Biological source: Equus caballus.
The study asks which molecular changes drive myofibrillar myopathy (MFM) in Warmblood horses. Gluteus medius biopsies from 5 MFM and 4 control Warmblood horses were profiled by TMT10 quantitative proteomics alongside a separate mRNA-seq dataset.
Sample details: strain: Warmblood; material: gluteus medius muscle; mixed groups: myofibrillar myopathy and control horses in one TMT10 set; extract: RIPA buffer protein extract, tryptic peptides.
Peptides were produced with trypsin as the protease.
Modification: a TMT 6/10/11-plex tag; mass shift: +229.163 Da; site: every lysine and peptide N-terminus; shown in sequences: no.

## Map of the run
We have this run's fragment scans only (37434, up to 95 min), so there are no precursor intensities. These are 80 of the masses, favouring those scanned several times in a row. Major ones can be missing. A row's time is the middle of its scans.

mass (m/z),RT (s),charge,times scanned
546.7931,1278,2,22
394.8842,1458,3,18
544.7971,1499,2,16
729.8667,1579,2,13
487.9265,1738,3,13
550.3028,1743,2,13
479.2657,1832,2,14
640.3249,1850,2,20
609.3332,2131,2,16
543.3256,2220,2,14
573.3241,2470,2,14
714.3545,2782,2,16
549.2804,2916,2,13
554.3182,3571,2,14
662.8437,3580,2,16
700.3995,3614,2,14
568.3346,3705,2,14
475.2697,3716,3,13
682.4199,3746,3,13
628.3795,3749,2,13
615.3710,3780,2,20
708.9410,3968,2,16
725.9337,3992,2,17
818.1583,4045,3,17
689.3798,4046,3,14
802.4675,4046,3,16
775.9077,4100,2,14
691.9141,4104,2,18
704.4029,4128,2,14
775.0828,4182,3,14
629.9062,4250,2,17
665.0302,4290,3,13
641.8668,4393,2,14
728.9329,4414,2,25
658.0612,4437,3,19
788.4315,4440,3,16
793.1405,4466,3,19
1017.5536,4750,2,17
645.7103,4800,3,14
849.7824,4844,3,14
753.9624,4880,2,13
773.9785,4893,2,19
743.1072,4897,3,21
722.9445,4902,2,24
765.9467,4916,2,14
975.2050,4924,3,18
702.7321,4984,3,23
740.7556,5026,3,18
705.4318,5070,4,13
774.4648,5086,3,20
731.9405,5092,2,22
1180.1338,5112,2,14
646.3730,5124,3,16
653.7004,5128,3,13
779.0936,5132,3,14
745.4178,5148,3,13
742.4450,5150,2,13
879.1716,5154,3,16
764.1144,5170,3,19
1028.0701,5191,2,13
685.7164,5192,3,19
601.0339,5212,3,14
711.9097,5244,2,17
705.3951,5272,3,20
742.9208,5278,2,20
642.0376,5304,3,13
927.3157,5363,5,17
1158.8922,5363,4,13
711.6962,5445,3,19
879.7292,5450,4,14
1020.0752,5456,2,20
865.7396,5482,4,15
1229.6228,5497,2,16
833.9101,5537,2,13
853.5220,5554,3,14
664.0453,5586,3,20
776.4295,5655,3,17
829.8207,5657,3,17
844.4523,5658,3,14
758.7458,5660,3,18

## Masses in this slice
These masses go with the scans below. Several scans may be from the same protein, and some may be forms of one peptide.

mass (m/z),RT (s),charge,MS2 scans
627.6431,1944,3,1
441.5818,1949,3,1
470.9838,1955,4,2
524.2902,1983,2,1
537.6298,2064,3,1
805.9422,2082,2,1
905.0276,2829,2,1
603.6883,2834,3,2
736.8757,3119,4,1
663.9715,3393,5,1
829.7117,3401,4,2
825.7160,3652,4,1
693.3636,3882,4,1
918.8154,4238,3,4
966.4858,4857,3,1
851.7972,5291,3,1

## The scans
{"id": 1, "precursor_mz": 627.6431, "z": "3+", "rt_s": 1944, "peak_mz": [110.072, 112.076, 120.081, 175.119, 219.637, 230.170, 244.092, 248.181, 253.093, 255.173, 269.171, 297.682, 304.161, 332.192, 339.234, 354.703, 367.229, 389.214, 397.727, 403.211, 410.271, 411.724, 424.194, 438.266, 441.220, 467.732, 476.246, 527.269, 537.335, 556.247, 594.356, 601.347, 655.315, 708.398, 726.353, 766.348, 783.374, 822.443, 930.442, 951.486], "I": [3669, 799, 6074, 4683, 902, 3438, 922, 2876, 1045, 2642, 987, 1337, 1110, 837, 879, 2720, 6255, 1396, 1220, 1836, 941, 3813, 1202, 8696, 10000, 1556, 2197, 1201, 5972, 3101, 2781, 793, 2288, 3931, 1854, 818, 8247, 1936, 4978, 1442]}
Peak identities:
* 110.072 = immonium H
* 120.081 = immonium F
* 175.119 = y(1)
* 219.637 = b(2) 2+
* 230.170 = tag ion
* 244.092 = int(NE)
* 253.093 = int(DH)
* 269.171 = b(3) 2+
* 297.682 = b(4) 2+
* 304.161 = y(2)
* 339.234 = a(1)
* 354.703 = b(5) 2+
* 367.229 = b(1)
* 403.211 = b(6)-NH3 2+
* 410.271 = a(2)
* 411.724 = b(6) 2+
* 424.194 = y(3)-NH3
* 438.266 = b(2)
* 441.220 = y(3)
* 467.732 = b(7)-NH3 2+
* 476.246 = b(7) 2+
* 537.335 = b(3)
* 556.247 = y(4)
* 594.356 = b(4)
* 655.315 = y(5)
* 708.398 = b(5)
* 726.353 = y(6)
* 766.348 = y(7)-NH3
* 783.374 = y(7)
* 822.443 = b(6)
* 930.442 = y(8)
* 951.486 = b(7)
Plausible peptides:
#1 HAVGNNEFGAVDHER, near certain

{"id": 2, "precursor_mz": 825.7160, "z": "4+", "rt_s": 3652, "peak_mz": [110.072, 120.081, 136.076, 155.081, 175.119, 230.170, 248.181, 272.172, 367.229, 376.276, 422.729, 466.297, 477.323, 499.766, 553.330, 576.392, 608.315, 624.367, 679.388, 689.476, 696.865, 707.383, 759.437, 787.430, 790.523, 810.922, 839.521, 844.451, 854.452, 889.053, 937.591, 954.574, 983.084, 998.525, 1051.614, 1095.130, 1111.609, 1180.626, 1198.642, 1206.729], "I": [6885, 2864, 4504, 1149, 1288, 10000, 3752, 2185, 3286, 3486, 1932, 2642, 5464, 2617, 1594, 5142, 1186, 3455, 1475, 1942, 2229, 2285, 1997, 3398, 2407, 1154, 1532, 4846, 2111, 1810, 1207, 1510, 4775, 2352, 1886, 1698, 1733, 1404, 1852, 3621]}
Peak identities:
* 110.072 = immonium H
* 120.081 = immonium F
* 136.076 = immonium Y
* 155.081 = int(GP)
* 230.170 = tag ion
* 367.229 = b(1)
* 376.276 = y(1)
* 422.729 = b(6) 2+
* 466.297 = b(2)
* 477.323 = y(2)
* 499.766 = b(8) 2+
* 553.330 = b(3)
* 576.392 = y(3)
* 624.367 = b(4)
* 689.476 = y(4)
* 696.865 = b(12) 2+
* 759.437 = a(5)
* 787.430 = b(5)
* 790.523 = y(5)
* 839.521 = y(11) 2+
* 844.451 = b(6)
* 889.053 = y(12) 2+
* 937.591 = y(6)
* 954.574 = y(13) 2+
* 983.084 = y(14) 2+
* 998.525 = b(8)
* 1051.614 = y(15) 2+
* 1095.130 = y(16) 2+
* 1111.609 = b(9)
* 1180.626 = b(10)-H2O
* 1198.642 = b(10)
* 1206.729 = y(9)
Plausible peptides:
#1 HVSAYGPGLSHGMVNKPATFTIVTK, near certain

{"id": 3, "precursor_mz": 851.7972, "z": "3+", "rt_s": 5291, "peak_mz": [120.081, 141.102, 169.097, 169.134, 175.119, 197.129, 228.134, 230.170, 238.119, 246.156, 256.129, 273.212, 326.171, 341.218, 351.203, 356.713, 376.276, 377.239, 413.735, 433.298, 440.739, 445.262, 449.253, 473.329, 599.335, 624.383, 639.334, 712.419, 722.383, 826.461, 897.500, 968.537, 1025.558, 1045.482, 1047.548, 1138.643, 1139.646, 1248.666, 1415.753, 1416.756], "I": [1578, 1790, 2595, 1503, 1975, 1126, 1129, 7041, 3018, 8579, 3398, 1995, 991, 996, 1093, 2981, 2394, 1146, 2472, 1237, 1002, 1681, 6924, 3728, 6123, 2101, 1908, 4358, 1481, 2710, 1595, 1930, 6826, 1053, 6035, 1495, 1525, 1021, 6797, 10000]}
Peak identities:
* 120.081 = immonium F
* 141.102 = int(PA-CO)
* 169.097 = int(PA)
* 169.134 = int(PV-CO)
* 175.119 = y(1)
* 197.129 = int(PV)
* 228.134 = int(LN)
* 230.170 = tag ion
* 238.119 = int(PAS-H2O)
* 246.156 = y(2)
* 256.129 = int(PAS)
* 273.212 = a(1)
* 326.171 = int(PVE)
* 445.262 = b(3)
* 599.335 = b(5)
* 712.419 = b(6)
* 722.383 = y(6)
* 826.461 = b(7)
* 897.500 = b(8)
* 968.537 = b(9)
* 1025.558 = b(10)
* 1047.548 = y(9)
* 1138.643 = b(11)
* 1139.646 = b(11) isotope
* 1415.753 = y(13)
* 1416.756 = y(13) isotope
Plausible peptides:
#1 ASGPGLNAAGIPASLPVEFTIDAR, near certain

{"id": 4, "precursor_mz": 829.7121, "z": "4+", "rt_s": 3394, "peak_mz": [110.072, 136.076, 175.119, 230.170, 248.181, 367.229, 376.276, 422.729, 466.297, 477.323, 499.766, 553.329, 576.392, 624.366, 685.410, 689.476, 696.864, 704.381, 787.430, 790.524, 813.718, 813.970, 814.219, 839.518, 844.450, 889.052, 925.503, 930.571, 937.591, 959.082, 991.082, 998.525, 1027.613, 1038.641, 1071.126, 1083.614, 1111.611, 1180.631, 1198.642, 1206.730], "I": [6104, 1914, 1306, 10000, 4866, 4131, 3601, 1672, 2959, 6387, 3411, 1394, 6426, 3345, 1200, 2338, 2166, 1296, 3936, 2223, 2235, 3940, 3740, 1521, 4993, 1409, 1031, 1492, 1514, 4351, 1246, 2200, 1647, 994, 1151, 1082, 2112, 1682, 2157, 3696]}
Against scan 2, this peptide measures about 15.98 Da heavier. Recurring here: that scan's y(2), y(3), y(4), y(5), y(6), y(9), y(11) 2+ and y(12) 2+. Shifted by that mass, divided by the ion's charge: scan 2's y(14) 2+ to 991.082.
Peak identities:
* 110.072 = immonium H
* 136.076 = immonium Y
* 230.170 = tag ion
* 367.229 = b(1)
* 376.276 = y(1)
* 422.729 = b(6) 2+
* 466.297 = b(2)
* 477.323 = y(2)
* 499.766 = b(8) 2+
* 553.329 = b(3)
* 576.392 = y(3)
* 624.366 = b(4)
* 689.476 = y(4)
* 696.864 = b(12) 2+
* 787.430 = b(5)
* 790.524 = y(5)
* 813.718 = prec-CH4SO 4+
* 813.970 = prec-CH4SO 4+ isotope
* 814.219 = prec-CH4SO 4+ 2nd isotope
* 839.518 = y(11) 2+
* 844.450 = b(6)
* 889.052 = y(12) 2+
* 937.591 = y(6)
* 959.082 = y(14)-CH4SO 2+
* 991.082 = y(14) 2+
* 998.525 = b(8)
* 1038.641 = y(7)
* 1083.614 = a(9)
* 1111.611 = b(9)
* 1180.631 = b(10)-H2O
* 1198.642 = b(10)
* 1206.730 = y(9)
Plausible peptides:
#1 HVSAYGPGLSHGM[+15.9949]VNKPATFTIVTK, near certain

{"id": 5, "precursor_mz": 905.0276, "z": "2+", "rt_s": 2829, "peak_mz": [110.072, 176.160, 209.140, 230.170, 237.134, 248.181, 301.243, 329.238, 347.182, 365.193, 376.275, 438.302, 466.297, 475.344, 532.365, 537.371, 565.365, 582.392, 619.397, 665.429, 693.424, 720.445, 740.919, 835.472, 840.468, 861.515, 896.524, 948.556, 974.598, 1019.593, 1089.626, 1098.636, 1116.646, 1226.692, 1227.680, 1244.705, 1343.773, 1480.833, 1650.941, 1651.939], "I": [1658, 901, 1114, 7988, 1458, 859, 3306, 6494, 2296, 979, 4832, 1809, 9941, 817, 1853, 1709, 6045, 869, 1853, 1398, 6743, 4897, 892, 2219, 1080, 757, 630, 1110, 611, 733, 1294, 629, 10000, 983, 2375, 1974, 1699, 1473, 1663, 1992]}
Peak identities:
* 110.072 = immonium H
* 209.140 = int(HV-CO)
* 230.170 = tag ion
* 237.134 = int(HV)
* 301.243 = a(1)
* 329.238 = b(1)
* 365.193 = int(HVQ)
* 376.275 = y(1)
* 438.302 = a(2)
* 466.297 = b(2)
* 475.344 = y(2)
* 532.365 = y(3)
* 537.371 = a(3)
* 565.365 = b(3)
* 619.397 = y(4)
* 665.429 = a(4)
* 693.424 = b(4)
* 720.445 = y(5)
* 740.919 = y(12) 2+
* 835.472 = y(6)
* 861.515 = b(6)
* 896.524 = prec-NH3 2+
* 948.556 = y(7)
* 974.598 = b(7)
* 1019.593 = y(8)
* 1089.626 = b(8)
* 1098.636 = y(9)-H2O
* 1116.646 = y(9)
* 1226.692 = y(10)-H2O
* 1227.680 = y(10)-NH3
* 1244.705 = y(10)
* 1343.773 = y(11)
* 1480.833 = y(12)
Plausible peptides:
#1 VHVQPAIDTSGVK, near certain

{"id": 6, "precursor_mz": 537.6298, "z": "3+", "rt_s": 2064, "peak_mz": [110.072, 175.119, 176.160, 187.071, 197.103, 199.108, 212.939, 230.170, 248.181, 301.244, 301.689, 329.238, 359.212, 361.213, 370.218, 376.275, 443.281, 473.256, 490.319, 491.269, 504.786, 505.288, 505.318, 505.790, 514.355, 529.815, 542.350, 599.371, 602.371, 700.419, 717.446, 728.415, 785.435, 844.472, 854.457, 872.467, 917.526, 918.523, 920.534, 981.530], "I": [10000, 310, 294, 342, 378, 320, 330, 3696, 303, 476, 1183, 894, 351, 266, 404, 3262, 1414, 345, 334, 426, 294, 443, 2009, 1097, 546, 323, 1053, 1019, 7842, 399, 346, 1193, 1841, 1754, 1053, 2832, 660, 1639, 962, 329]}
Peak identities:
* 110.072 = immonium H
* 187.071 = int(GE)
* 230.170 = tag ion
* 301.244 = a(1)
* 301.689 = y(3) 2+
* 329.238 = b(1)
* 361.213 = y(4)-H2O 2+
* 370.218 = y(4) 2+
* 376.275 = y(1)
* 443.281 = b(2)
* 505.318 = y(2)
* 514.355 = a(3)
* 542.350 = b(3)
* 599.371 = b(4)
* 602.371 = y(3)
* 700.419 = a(5)
* 728.415 = b(5)
* 785.435 = b(6)
* 844.472 = a(7)
* 854.457 = b(7)-H2O
* 872.467 = b(7)
Plausible peptides:
#1 VNVGEGSHPEK, near certain

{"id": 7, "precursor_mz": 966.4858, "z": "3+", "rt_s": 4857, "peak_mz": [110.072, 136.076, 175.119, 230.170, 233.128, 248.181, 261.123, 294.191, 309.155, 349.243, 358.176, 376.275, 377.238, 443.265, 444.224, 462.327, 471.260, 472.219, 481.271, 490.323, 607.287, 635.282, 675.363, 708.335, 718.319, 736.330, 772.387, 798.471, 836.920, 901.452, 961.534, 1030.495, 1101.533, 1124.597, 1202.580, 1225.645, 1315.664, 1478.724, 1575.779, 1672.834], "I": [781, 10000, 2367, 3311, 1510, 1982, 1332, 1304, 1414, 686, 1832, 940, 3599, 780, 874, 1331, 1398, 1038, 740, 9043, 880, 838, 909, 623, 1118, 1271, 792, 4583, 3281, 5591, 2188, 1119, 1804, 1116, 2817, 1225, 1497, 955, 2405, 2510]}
Peak identities:
* 110.072 = immonium H
* 136.076 = immonium Y
* 175.119 = y(1)
* 230.170 = tag ion
* 233.128 = int(PY-CO)
* 261.123 = int(PY)
* 309.155 = int(PPN)
* 349.243 = a(1)
* 358.176 = int(PPY)
* 377.238 = b(1)
* 462.327 = a(2)
* 471.260 = int(PPYL)
* 472.219 = int(PPNY)
* 490.323 = b(2)
* 635.282 = int(PPNYY)
* 675.363 = y(5)
* 736.330 = int(PPNYYT)
* 798.471 = b(5)
* 836.920 = y(14) 2+
* 901.452 = y(7)
* 961.534 = b(6)
* 1030.495 = y(8)
* 1101.533 = y(9)
* 1124.597 = b(7)
* 1202.580 = y(10)
* 1225.645 = b(8)
* 1315.664 = y(11)
* 1478.724 = y(12)
* 1575.779 = y(13)
* 1672.834 = y(14)
Plausible peptides:
#1 FIPPNYYTPPYLTAEPEVTYHR, near certain

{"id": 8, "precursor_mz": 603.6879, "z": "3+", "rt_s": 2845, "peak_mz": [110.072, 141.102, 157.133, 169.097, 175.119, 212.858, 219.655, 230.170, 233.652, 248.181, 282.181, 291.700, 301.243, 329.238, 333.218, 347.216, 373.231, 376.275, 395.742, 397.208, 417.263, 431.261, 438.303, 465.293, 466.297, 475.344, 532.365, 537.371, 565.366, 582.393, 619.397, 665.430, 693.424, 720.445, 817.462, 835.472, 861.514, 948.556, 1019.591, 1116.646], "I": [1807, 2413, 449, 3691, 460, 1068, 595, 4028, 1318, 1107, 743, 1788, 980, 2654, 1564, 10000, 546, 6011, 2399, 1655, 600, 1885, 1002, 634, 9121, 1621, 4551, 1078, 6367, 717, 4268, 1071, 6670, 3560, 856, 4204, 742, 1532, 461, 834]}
The same neutral mass as scan 5, in a different charge state and at about the same time. Recurring here: scan 5's y(2), y(3), y(4), y(5), y(6), y(7), y(8) and y(9).
Peak identities:
* 110.072 = immonium H
* 141.102 = int(PA-CO)
* 169.097 = int(PA)
* 230.170 = tag ion
* 233.652 = b(2) 2+
* 282.181 = int(PAI)
* 301.243 = a(1)
* 329.238 = b(1)
* 347.216 = b(4) 2+
* 376.275 = y(1)
* 395.742 = b(5) 2+
* 397.208 = int(PAID)
* 431.261 = b(6) 2+
* 438.303 = a(2)
* 466.297 = b(2)
* 475.344 = y(2)
* 532.365 = y(3)
* 537.371 = a(3)
* 565.366 = b(3)
* 619.397 = y(4)
* 665.430 = a(4)
* 693.424 = b(4)
* 720.445 = y(5)
* 817.462 = y(6)-H2O
* 835.472 = y(6)
* 861.514 = b(6)
* 948.556 = y(7)
* 1019.591 = y(8)
* 1116.646 = y(9)
Plausible peptides:
#1 VHVQPAIDTSGVK, near certain

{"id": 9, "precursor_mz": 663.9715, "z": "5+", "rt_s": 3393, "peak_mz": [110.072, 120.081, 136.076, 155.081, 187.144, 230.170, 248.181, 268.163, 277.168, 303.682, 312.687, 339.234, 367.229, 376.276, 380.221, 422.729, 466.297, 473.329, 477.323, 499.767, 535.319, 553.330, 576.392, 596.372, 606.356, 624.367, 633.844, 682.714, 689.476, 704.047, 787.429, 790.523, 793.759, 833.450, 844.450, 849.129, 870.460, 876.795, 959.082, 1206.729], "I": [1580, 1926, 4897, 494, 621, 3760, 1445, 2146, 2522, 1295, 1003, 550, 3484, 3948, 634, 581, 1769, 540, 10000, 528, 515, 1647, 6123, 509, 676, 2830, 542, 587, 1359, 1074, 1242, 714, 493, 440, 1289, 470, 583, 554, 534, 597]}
The same neutral mass as scan 4, at another charge and at about the same time. The peaks in common include scan 4's b(6) 2+, b(8) 2+, y(1), y(2), y(3), y(4), y(5) and y(9).
Peak identities:
* 110.072 = immonium H
* 120.081 = immonium F
* 136.076 = immonium Y
* 155.081 = int(GP)
* 230.170 = tag ion
* 268.163 = b(3)-H2O 2+
* 277.168 = b(3) 2+
* 303.682 = b(4)-H2O 2+
* 312.687 = b(4) 2+
* 339.234 = a(1)
* 367.229 = b(1)
* 376.276 = y(1)
* 422.729 = b(6) 2+
* 466.297 = b(2)
* 477.323 = y(2)
* 499.767 = b(8) 2+
* 535.319 = b(3)-H2O
* 553.330 = b(3)
* 576.392 = y(3)
* 596.372 = a(4)
* 606.356 = b(4)-H2O
* 624.367 = b(4)
* 689.476 = y(4)
* 704.047 = b(16) 3+
* 787.429 = b(5)
* 790.523 = y(5)
* 793.759 = b(19) 3+
* 844.450 = b(6)
* 1206.729 = y(9)
Plausible peptides:
#1 HVSAYGPGLSHGM[+15.9949]VNKPATFTIVTK, near certain

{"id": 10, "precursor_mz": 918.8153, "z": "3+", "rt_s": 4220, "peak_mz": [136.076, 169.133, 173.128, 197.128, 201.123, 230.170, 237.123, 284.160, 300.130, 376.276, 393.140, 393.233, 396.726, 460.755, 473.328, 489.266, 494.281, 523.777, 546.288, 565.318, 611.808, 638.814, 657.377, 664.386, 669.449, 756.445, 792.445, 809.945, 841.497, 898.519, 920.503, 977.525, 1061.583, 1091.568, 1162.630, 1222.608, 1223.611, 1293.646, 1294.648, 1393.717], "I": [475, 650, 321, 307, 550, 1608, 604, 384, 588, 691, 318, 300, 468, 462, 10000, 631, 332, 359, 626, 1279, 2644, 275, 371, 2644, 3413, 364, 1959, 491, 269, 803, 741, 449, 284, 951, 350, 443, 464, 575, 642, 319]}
Peak identities:
* 136.076 = immonium Y
* 169.133 = int(PV-CO)
* 173.128 = int(VT-CO)
* 197.128 = int(PV)
* 201.123 = int(VT)
* 230.170 = tag ion
* 300.130 = int(QGN)
* 376.276 = y(1)
* 393.140 = int(YGGD)
* 393.233 = b(1)
* 473.328 = y(2)
* 494.281 = b(2)
* 565.318 = b(3)
* 664.386 = b(4)
* 669.449 = y(4)
* 792.445 = b(5)
* 841.497 = y(6)
* 898.519 = y(7)
* 920.503 = b(6)
* 977.525 = b(7)
* 1061.583 = y(8)
* 1091.568 = b(8)
* 1162.630 = y(9)
* 1222.608 = b(9)
* 1223.611 = b(9) isotope
* 1293.646 = b(10)
* 1294.648 = b(10) isotope
Plausible peptides:
#1 YTAVQQGNMAVTVTYGGDPVPK, near certain

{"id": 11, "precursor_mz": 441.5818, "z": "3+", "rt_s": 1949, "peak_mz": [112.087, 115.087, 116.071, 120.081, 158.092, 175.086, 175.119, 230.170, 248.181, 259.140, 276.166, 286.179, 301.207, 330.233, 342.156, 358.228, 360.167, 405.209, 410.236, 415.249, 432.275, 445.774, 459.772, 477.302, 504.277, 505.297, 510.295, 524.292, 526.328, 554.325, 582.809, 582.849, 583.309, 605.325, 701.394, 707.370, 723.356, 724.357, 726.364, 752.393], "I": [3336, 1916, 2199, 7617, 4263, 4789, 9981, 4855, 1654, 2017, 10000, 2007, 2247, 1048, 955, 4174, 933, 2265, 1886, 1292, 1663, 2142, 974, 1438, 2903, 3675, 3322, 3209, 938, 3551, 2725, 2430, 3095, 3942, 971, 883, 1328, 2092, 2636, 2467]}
Peak identities:
* 112.087 = immonium R-NH3
* 120.081 = immonium F
* 158.092 = y(1)-NH3
* 175.119 = y(1)
* 230.170 = tag ion
* 259.140 = y(2)-NH3
* 276.166 = y(2)
* 286.179 = b(3) 2+
* 301.207 = b(1)
* 405.209 = y(3)
* 410.236 = b(5) 2+
* 415.249 = b(2)
* 459.772 = b(6) 2+
* 504.277 = y(4)
* 524.292 = b(7) 2+
* 554.325 = b(3)-NH3
* 605.325 = y(5)
* 701.394 = b(4)-NH3
* 752.393 = y(6)
Plausible peptides:
#1 ANRFTVETR, near certain

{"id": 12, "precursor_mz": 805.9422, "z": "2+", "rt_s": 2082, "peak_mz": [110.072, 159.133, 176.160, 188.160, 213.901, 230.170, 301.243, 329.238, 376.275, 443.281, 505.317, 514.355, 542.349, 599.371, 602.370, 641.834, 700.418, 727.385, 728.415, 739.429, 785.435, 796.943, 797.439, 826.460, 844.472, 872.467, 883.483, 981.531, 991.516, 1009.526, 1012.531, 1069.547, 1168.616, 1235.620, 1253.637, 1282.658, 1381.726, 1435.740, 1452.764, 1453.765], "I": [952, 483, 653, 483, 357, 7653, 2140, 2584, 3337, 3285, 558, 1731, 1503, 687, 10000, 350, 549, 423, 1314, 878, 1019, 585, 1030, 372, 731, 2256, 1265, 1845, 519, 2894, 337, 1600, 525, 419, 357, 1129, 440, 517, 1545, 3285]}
The same neutral mass as scan 6, at another charge and at about the same time. Shared peaks include scan 6's b(3), b(4), b(5), b(6), b(7), y(1), y(2) and y(3).
Peak identities:
* 110.072 = immonium H
* 230.170 = tag ion
* 301.243 = a(1)
* 329.238 = b(1)
* 376.275 = y(1)
* 443.281 = b(2)
* 505.317 = y(2)
* 514.355 = a(3)
* 542.349 = b(3)
* 599.371 = b(4)
* 602.370 = y(3)
* 641.834 = y(10) 2+
* 700.418 = a(5)
* 728.415 = b(5)
* 739.429 = y(4)
* 785.435 = b(6)
* 796.943 = prec-H2O 2+
* 797.439 = prec-NH3 2+
* 826.460 = y(5)
* 844.472 = a(7)
* 872.467 = b(7)
* 883.483 = y(6)
* 981.531 = a(8)
* 991.516 = b(8)-H2O
* 1009.526 = b(8)
* 1012.531 = y(7)
* 1069.547 = y(8)
* 1168.616 = y(9)
* 1235.620 = b(10)
* 1282.658 = y(10)
Plausible peptides:
#1 VNVGEGSHPEK, near certain

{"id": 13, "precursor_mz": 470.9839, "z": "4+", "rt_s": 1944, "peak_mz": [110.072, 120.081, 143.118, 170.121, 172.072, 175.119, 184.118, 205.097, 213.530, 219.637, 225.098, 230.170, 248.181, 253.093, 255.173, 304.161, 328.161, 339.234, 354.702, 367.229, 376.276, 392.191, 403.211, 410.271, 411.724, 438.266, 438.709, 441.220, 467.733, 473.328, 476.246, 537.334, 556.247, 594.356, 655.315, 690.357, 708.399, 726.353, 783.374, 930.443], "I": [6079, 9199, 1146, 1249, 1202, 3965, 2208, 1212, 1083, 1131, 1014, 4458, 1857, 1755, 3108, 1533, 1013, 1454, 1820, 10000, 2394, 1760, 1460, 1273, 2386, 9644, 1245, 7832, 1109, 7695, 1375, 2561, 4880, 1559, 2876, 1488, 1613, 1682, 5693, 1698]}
Same neutral mass as scan 1, in a different charge state and at about the same time. The peaks in common include that scan's y(1), y(2), y(3), y(4), y(5), y(6), y(7) and y(8).
Peak identities:
* 110.072 = immonium H
* 120.081 = immonium F
* 172.072 = int(GN)
* 175.119 = y(1)
* 184.118 = b(1) 2+
* 205.097 = int(FG)
* 219.637 = b(2) 2+
* 225.098 = int(DH-CO)
* 230.170 = tag ion
* 253.093 = int(DH)
* 304.161 = y(2)
* 328.161 = y(5) 2+
* 339.234 = a(1)
* 354.702 = b(5) 2+
* 367.229 = b(1)
* 392.191 = y(7) 2+
* 403.211 = b(6)-NH3 2+
* 410.271 = a(2)
* 411.724 = b(6) 2+
* 438.266 = b(2)
* 441.220 = y(3)
* 467.733 = b(7)-NH3 2+
* 476.246 = b(7) 2+
* 537.334 = b(3)
* 556.247 = y(4)
* 594.356 = b(4)
* 655.315 = y(5)
* 708.399 = b(5)
* 726.353 = y(6)
* 783.374 = y(7)
* 930.443 = y(8)
Plausible peptides:
#1 HAVGNNEFGAVDHER, near certain

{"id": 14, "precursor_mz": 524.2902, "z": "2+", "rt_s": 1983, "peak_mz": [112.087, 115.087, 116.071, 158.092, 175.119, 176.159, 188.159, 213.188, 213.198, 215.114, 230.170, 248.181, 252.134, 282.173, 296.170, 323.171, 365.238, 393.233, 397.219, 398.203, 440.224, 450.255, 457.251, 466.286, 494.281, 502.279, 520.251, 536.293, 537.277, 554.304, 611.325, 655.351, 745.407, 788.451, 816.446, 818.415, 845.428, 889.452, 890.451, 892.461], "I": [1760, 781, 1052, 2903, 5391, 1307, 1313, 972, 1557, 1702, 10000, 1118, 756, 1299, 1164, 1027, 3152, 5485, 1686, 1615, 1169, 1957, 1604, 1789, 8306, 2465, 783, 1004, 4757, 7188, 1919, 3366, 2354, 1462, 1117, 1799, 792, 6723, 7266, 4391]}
Peak identities:
* 112.087 = immonium R-NH3
* 158.092 = y(1)-NH3
* 175.119 = y(1)
* 215.114 = y(2)-NH3
* 230.170 = tag ion
* 252.134 = int(PPG)
* 323.171 = int(PPGA)
* 365.238 = a(1)
* 393.233 = b(1)
* 440.224 = y(5)-NH3
* 457.251 = y(5)
* 466.286 = a(2)
* 494.281 = b(2)
* 537.277 = y(6)-NH3
* 554.304 = y(6)
* 655.351 = y(7)
* 745.407 = b(5)
* 788.451 = a(6)
* 816.446 = b(6)
Plausible peptides:
#1 YTPPGAGR, near certain

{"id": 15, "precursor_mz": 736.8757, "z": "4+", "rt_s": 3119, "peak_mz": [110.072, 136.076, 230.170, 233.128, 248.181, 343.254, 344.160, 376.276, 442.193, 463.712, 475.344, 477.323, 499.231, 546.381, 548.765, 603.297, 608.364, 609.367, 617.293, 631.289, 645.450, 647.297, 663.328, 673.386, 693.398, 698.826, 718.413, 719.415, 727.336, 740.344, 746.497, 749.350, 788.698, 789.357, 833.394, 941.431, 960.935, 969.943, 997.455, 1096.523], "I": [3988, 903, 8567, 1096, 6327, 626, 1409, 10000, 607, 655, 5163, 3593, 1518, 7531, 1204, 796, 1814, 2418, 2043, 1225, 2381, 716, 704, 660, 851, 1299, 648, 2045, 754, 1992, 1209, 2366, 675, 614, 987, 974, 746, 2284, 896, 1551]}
Peak identities:
* 110.072 = immonium H
* 136.076 = immonium Y
* 230.170 = tag ion
* 376.276 = y(1)
* 442.193 = int(PATDG)
* 463.712 = b(7) 2+
* 475.344 = y(2)
* 499.231 = b(8) 2+
* 546.381 = y(3)
* 548.765 = b(9) 2+
* 603.297 = a(4)
* 617.293 = b(10) 2+
* 631.289 = b(4)
* 645.450 = y(4)
* 698.826 = b(11) 2+
* 740.344 = b(12)-H2O 2+
* 746.497 = y(5)
* 749.350 = b(12) 2+
* 789.357 = b(6)
* 833.394 = b(14) 2+
* 941.431 = b(16) 2+
* 960.935 = b(17)-H2O 2+
* 969.943 = b(17) 2+
* 997.455 = b(8)
* 1096.523 = b(9)
Plausible peptides:
#1 DNGDGTHAVHYTPATDGPYTVAVK, near certain

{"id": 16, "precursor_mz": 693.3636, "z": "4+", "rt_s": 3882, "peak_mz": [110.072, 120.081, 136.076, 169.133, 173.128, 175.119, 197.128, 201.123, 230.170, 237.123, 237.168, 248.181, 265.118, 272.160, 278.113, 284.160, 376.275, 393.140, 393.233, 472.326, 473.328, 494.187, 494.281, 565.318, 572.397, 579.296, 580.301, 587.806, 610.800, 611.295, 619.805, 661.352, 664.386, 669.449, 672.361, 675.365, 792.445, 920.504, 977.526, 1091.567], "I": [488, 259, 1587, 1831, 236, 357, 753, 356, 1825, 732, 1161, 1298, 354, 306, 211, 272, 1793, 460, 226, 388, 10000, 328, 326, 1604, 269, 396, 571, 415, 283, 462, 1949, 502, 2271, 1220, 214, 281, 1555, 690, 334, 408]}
Against scan 10, the neutral mass is about 16.00 Da heavier. Shared peaks include scan 10's b(4), b(5), b(6), b(7), b(8), y(1), y(2) and y(4).
Peak identities:
* 136.076 = immonium Y
* 169.133 = int(PV-CO)
* 173.128 = int(VT-CO)
* 197.128 = int(PV)
* 201.123 = int(VT)
* 230.170 = tag ion
* 237.123 = int(TY-CO)
* 237.168 = y(2) 2+
* 265.118 = int(TY)
* 272.160 = int(TAV)
* 278.113 = int(YGG)
* 376.275 = y(1)
* 393.140 = int(YGGD)
* 393.233 = b(1)
* 473.328 = y(2)
* 494.281 = b(2)
* 565.318 = b(3)
* 572.397 = y(3)
* 664.386 = b(4)
* 669.449 = y(4)
* 792.445 = b(5)
* 920.504 = b(6)
* 977.526 = b(7)
* 1091.567 = b(8)
Plausible peptides:
#1 YTAVQQGNM[+15.9949]AVTVTYGGDPVPK, near certain

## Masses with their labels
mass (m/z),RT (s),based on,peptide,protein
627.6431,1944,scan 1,HAVGNNEFGAVDHER,PDP1
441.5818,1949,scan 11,ANRFTVETR,FLNC
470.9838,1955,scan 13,HAVGNNEFGAVDHER,PDP1
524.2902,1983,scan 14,YTPPGAGR,FLNC
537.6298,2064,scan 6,VNVGEGSHPEK,FLNC
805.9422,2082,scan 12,VNVGEGSHPEK,FLNC
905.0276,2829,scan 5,VHVQPAIDTSGVK,FLNC
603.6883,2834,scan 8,VHVQPAIDTSGVK,FLNC
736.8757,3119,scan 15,DNGDGTHAVHYTPATDGPYTVAVK,FLNC
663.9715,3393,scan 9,HVSAYGPGLSHGM[+15.9949]VNKPATFTIVTK,FLNC
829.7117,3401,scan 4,HVSAYGPGLSHGM[+15.9949]VNKPATFTIVTK,FLNC
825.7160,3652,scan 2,HVSAYGPGLSHGMVNKPATFTIVTK,FLNC
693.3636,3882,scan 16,YTAVQQGNM[+15.9949]AVTVTYGGDPVPK,FLNC
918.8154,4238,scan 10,YTAVQQGNMAVTVTYGGDPVPK,FLNC
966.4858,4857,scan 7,FIPPNYYTPPYLTAEPEVTYHR,PDP1
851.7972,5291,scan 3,ASGPGLNAAGIPASLPVEFTIDAR,FLNC

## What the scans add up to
- Scans 1, 7 and 13: 2 peptides of [Pyruvate dehydrogenase [acetyl-transferring]]-phosphatase 1, mitochondrial (PDP1, A0A5F5PN82). These scans cover residues 598-619 and 699-713 of its 751 residues.
- Scans 2, 3, 4, 5, 6, 8, 9, 10, 11, 12, 14, 15 and 16: 8 peptides of Filamin C (FLNC, A0A3Q2HZB0). These scans cover residues 954-964, 1031-1038, 1130-1151, 1440-1452, 1566-1574, 1693-1716, 1742-1765 and 2026-2050 of its 2890 residues.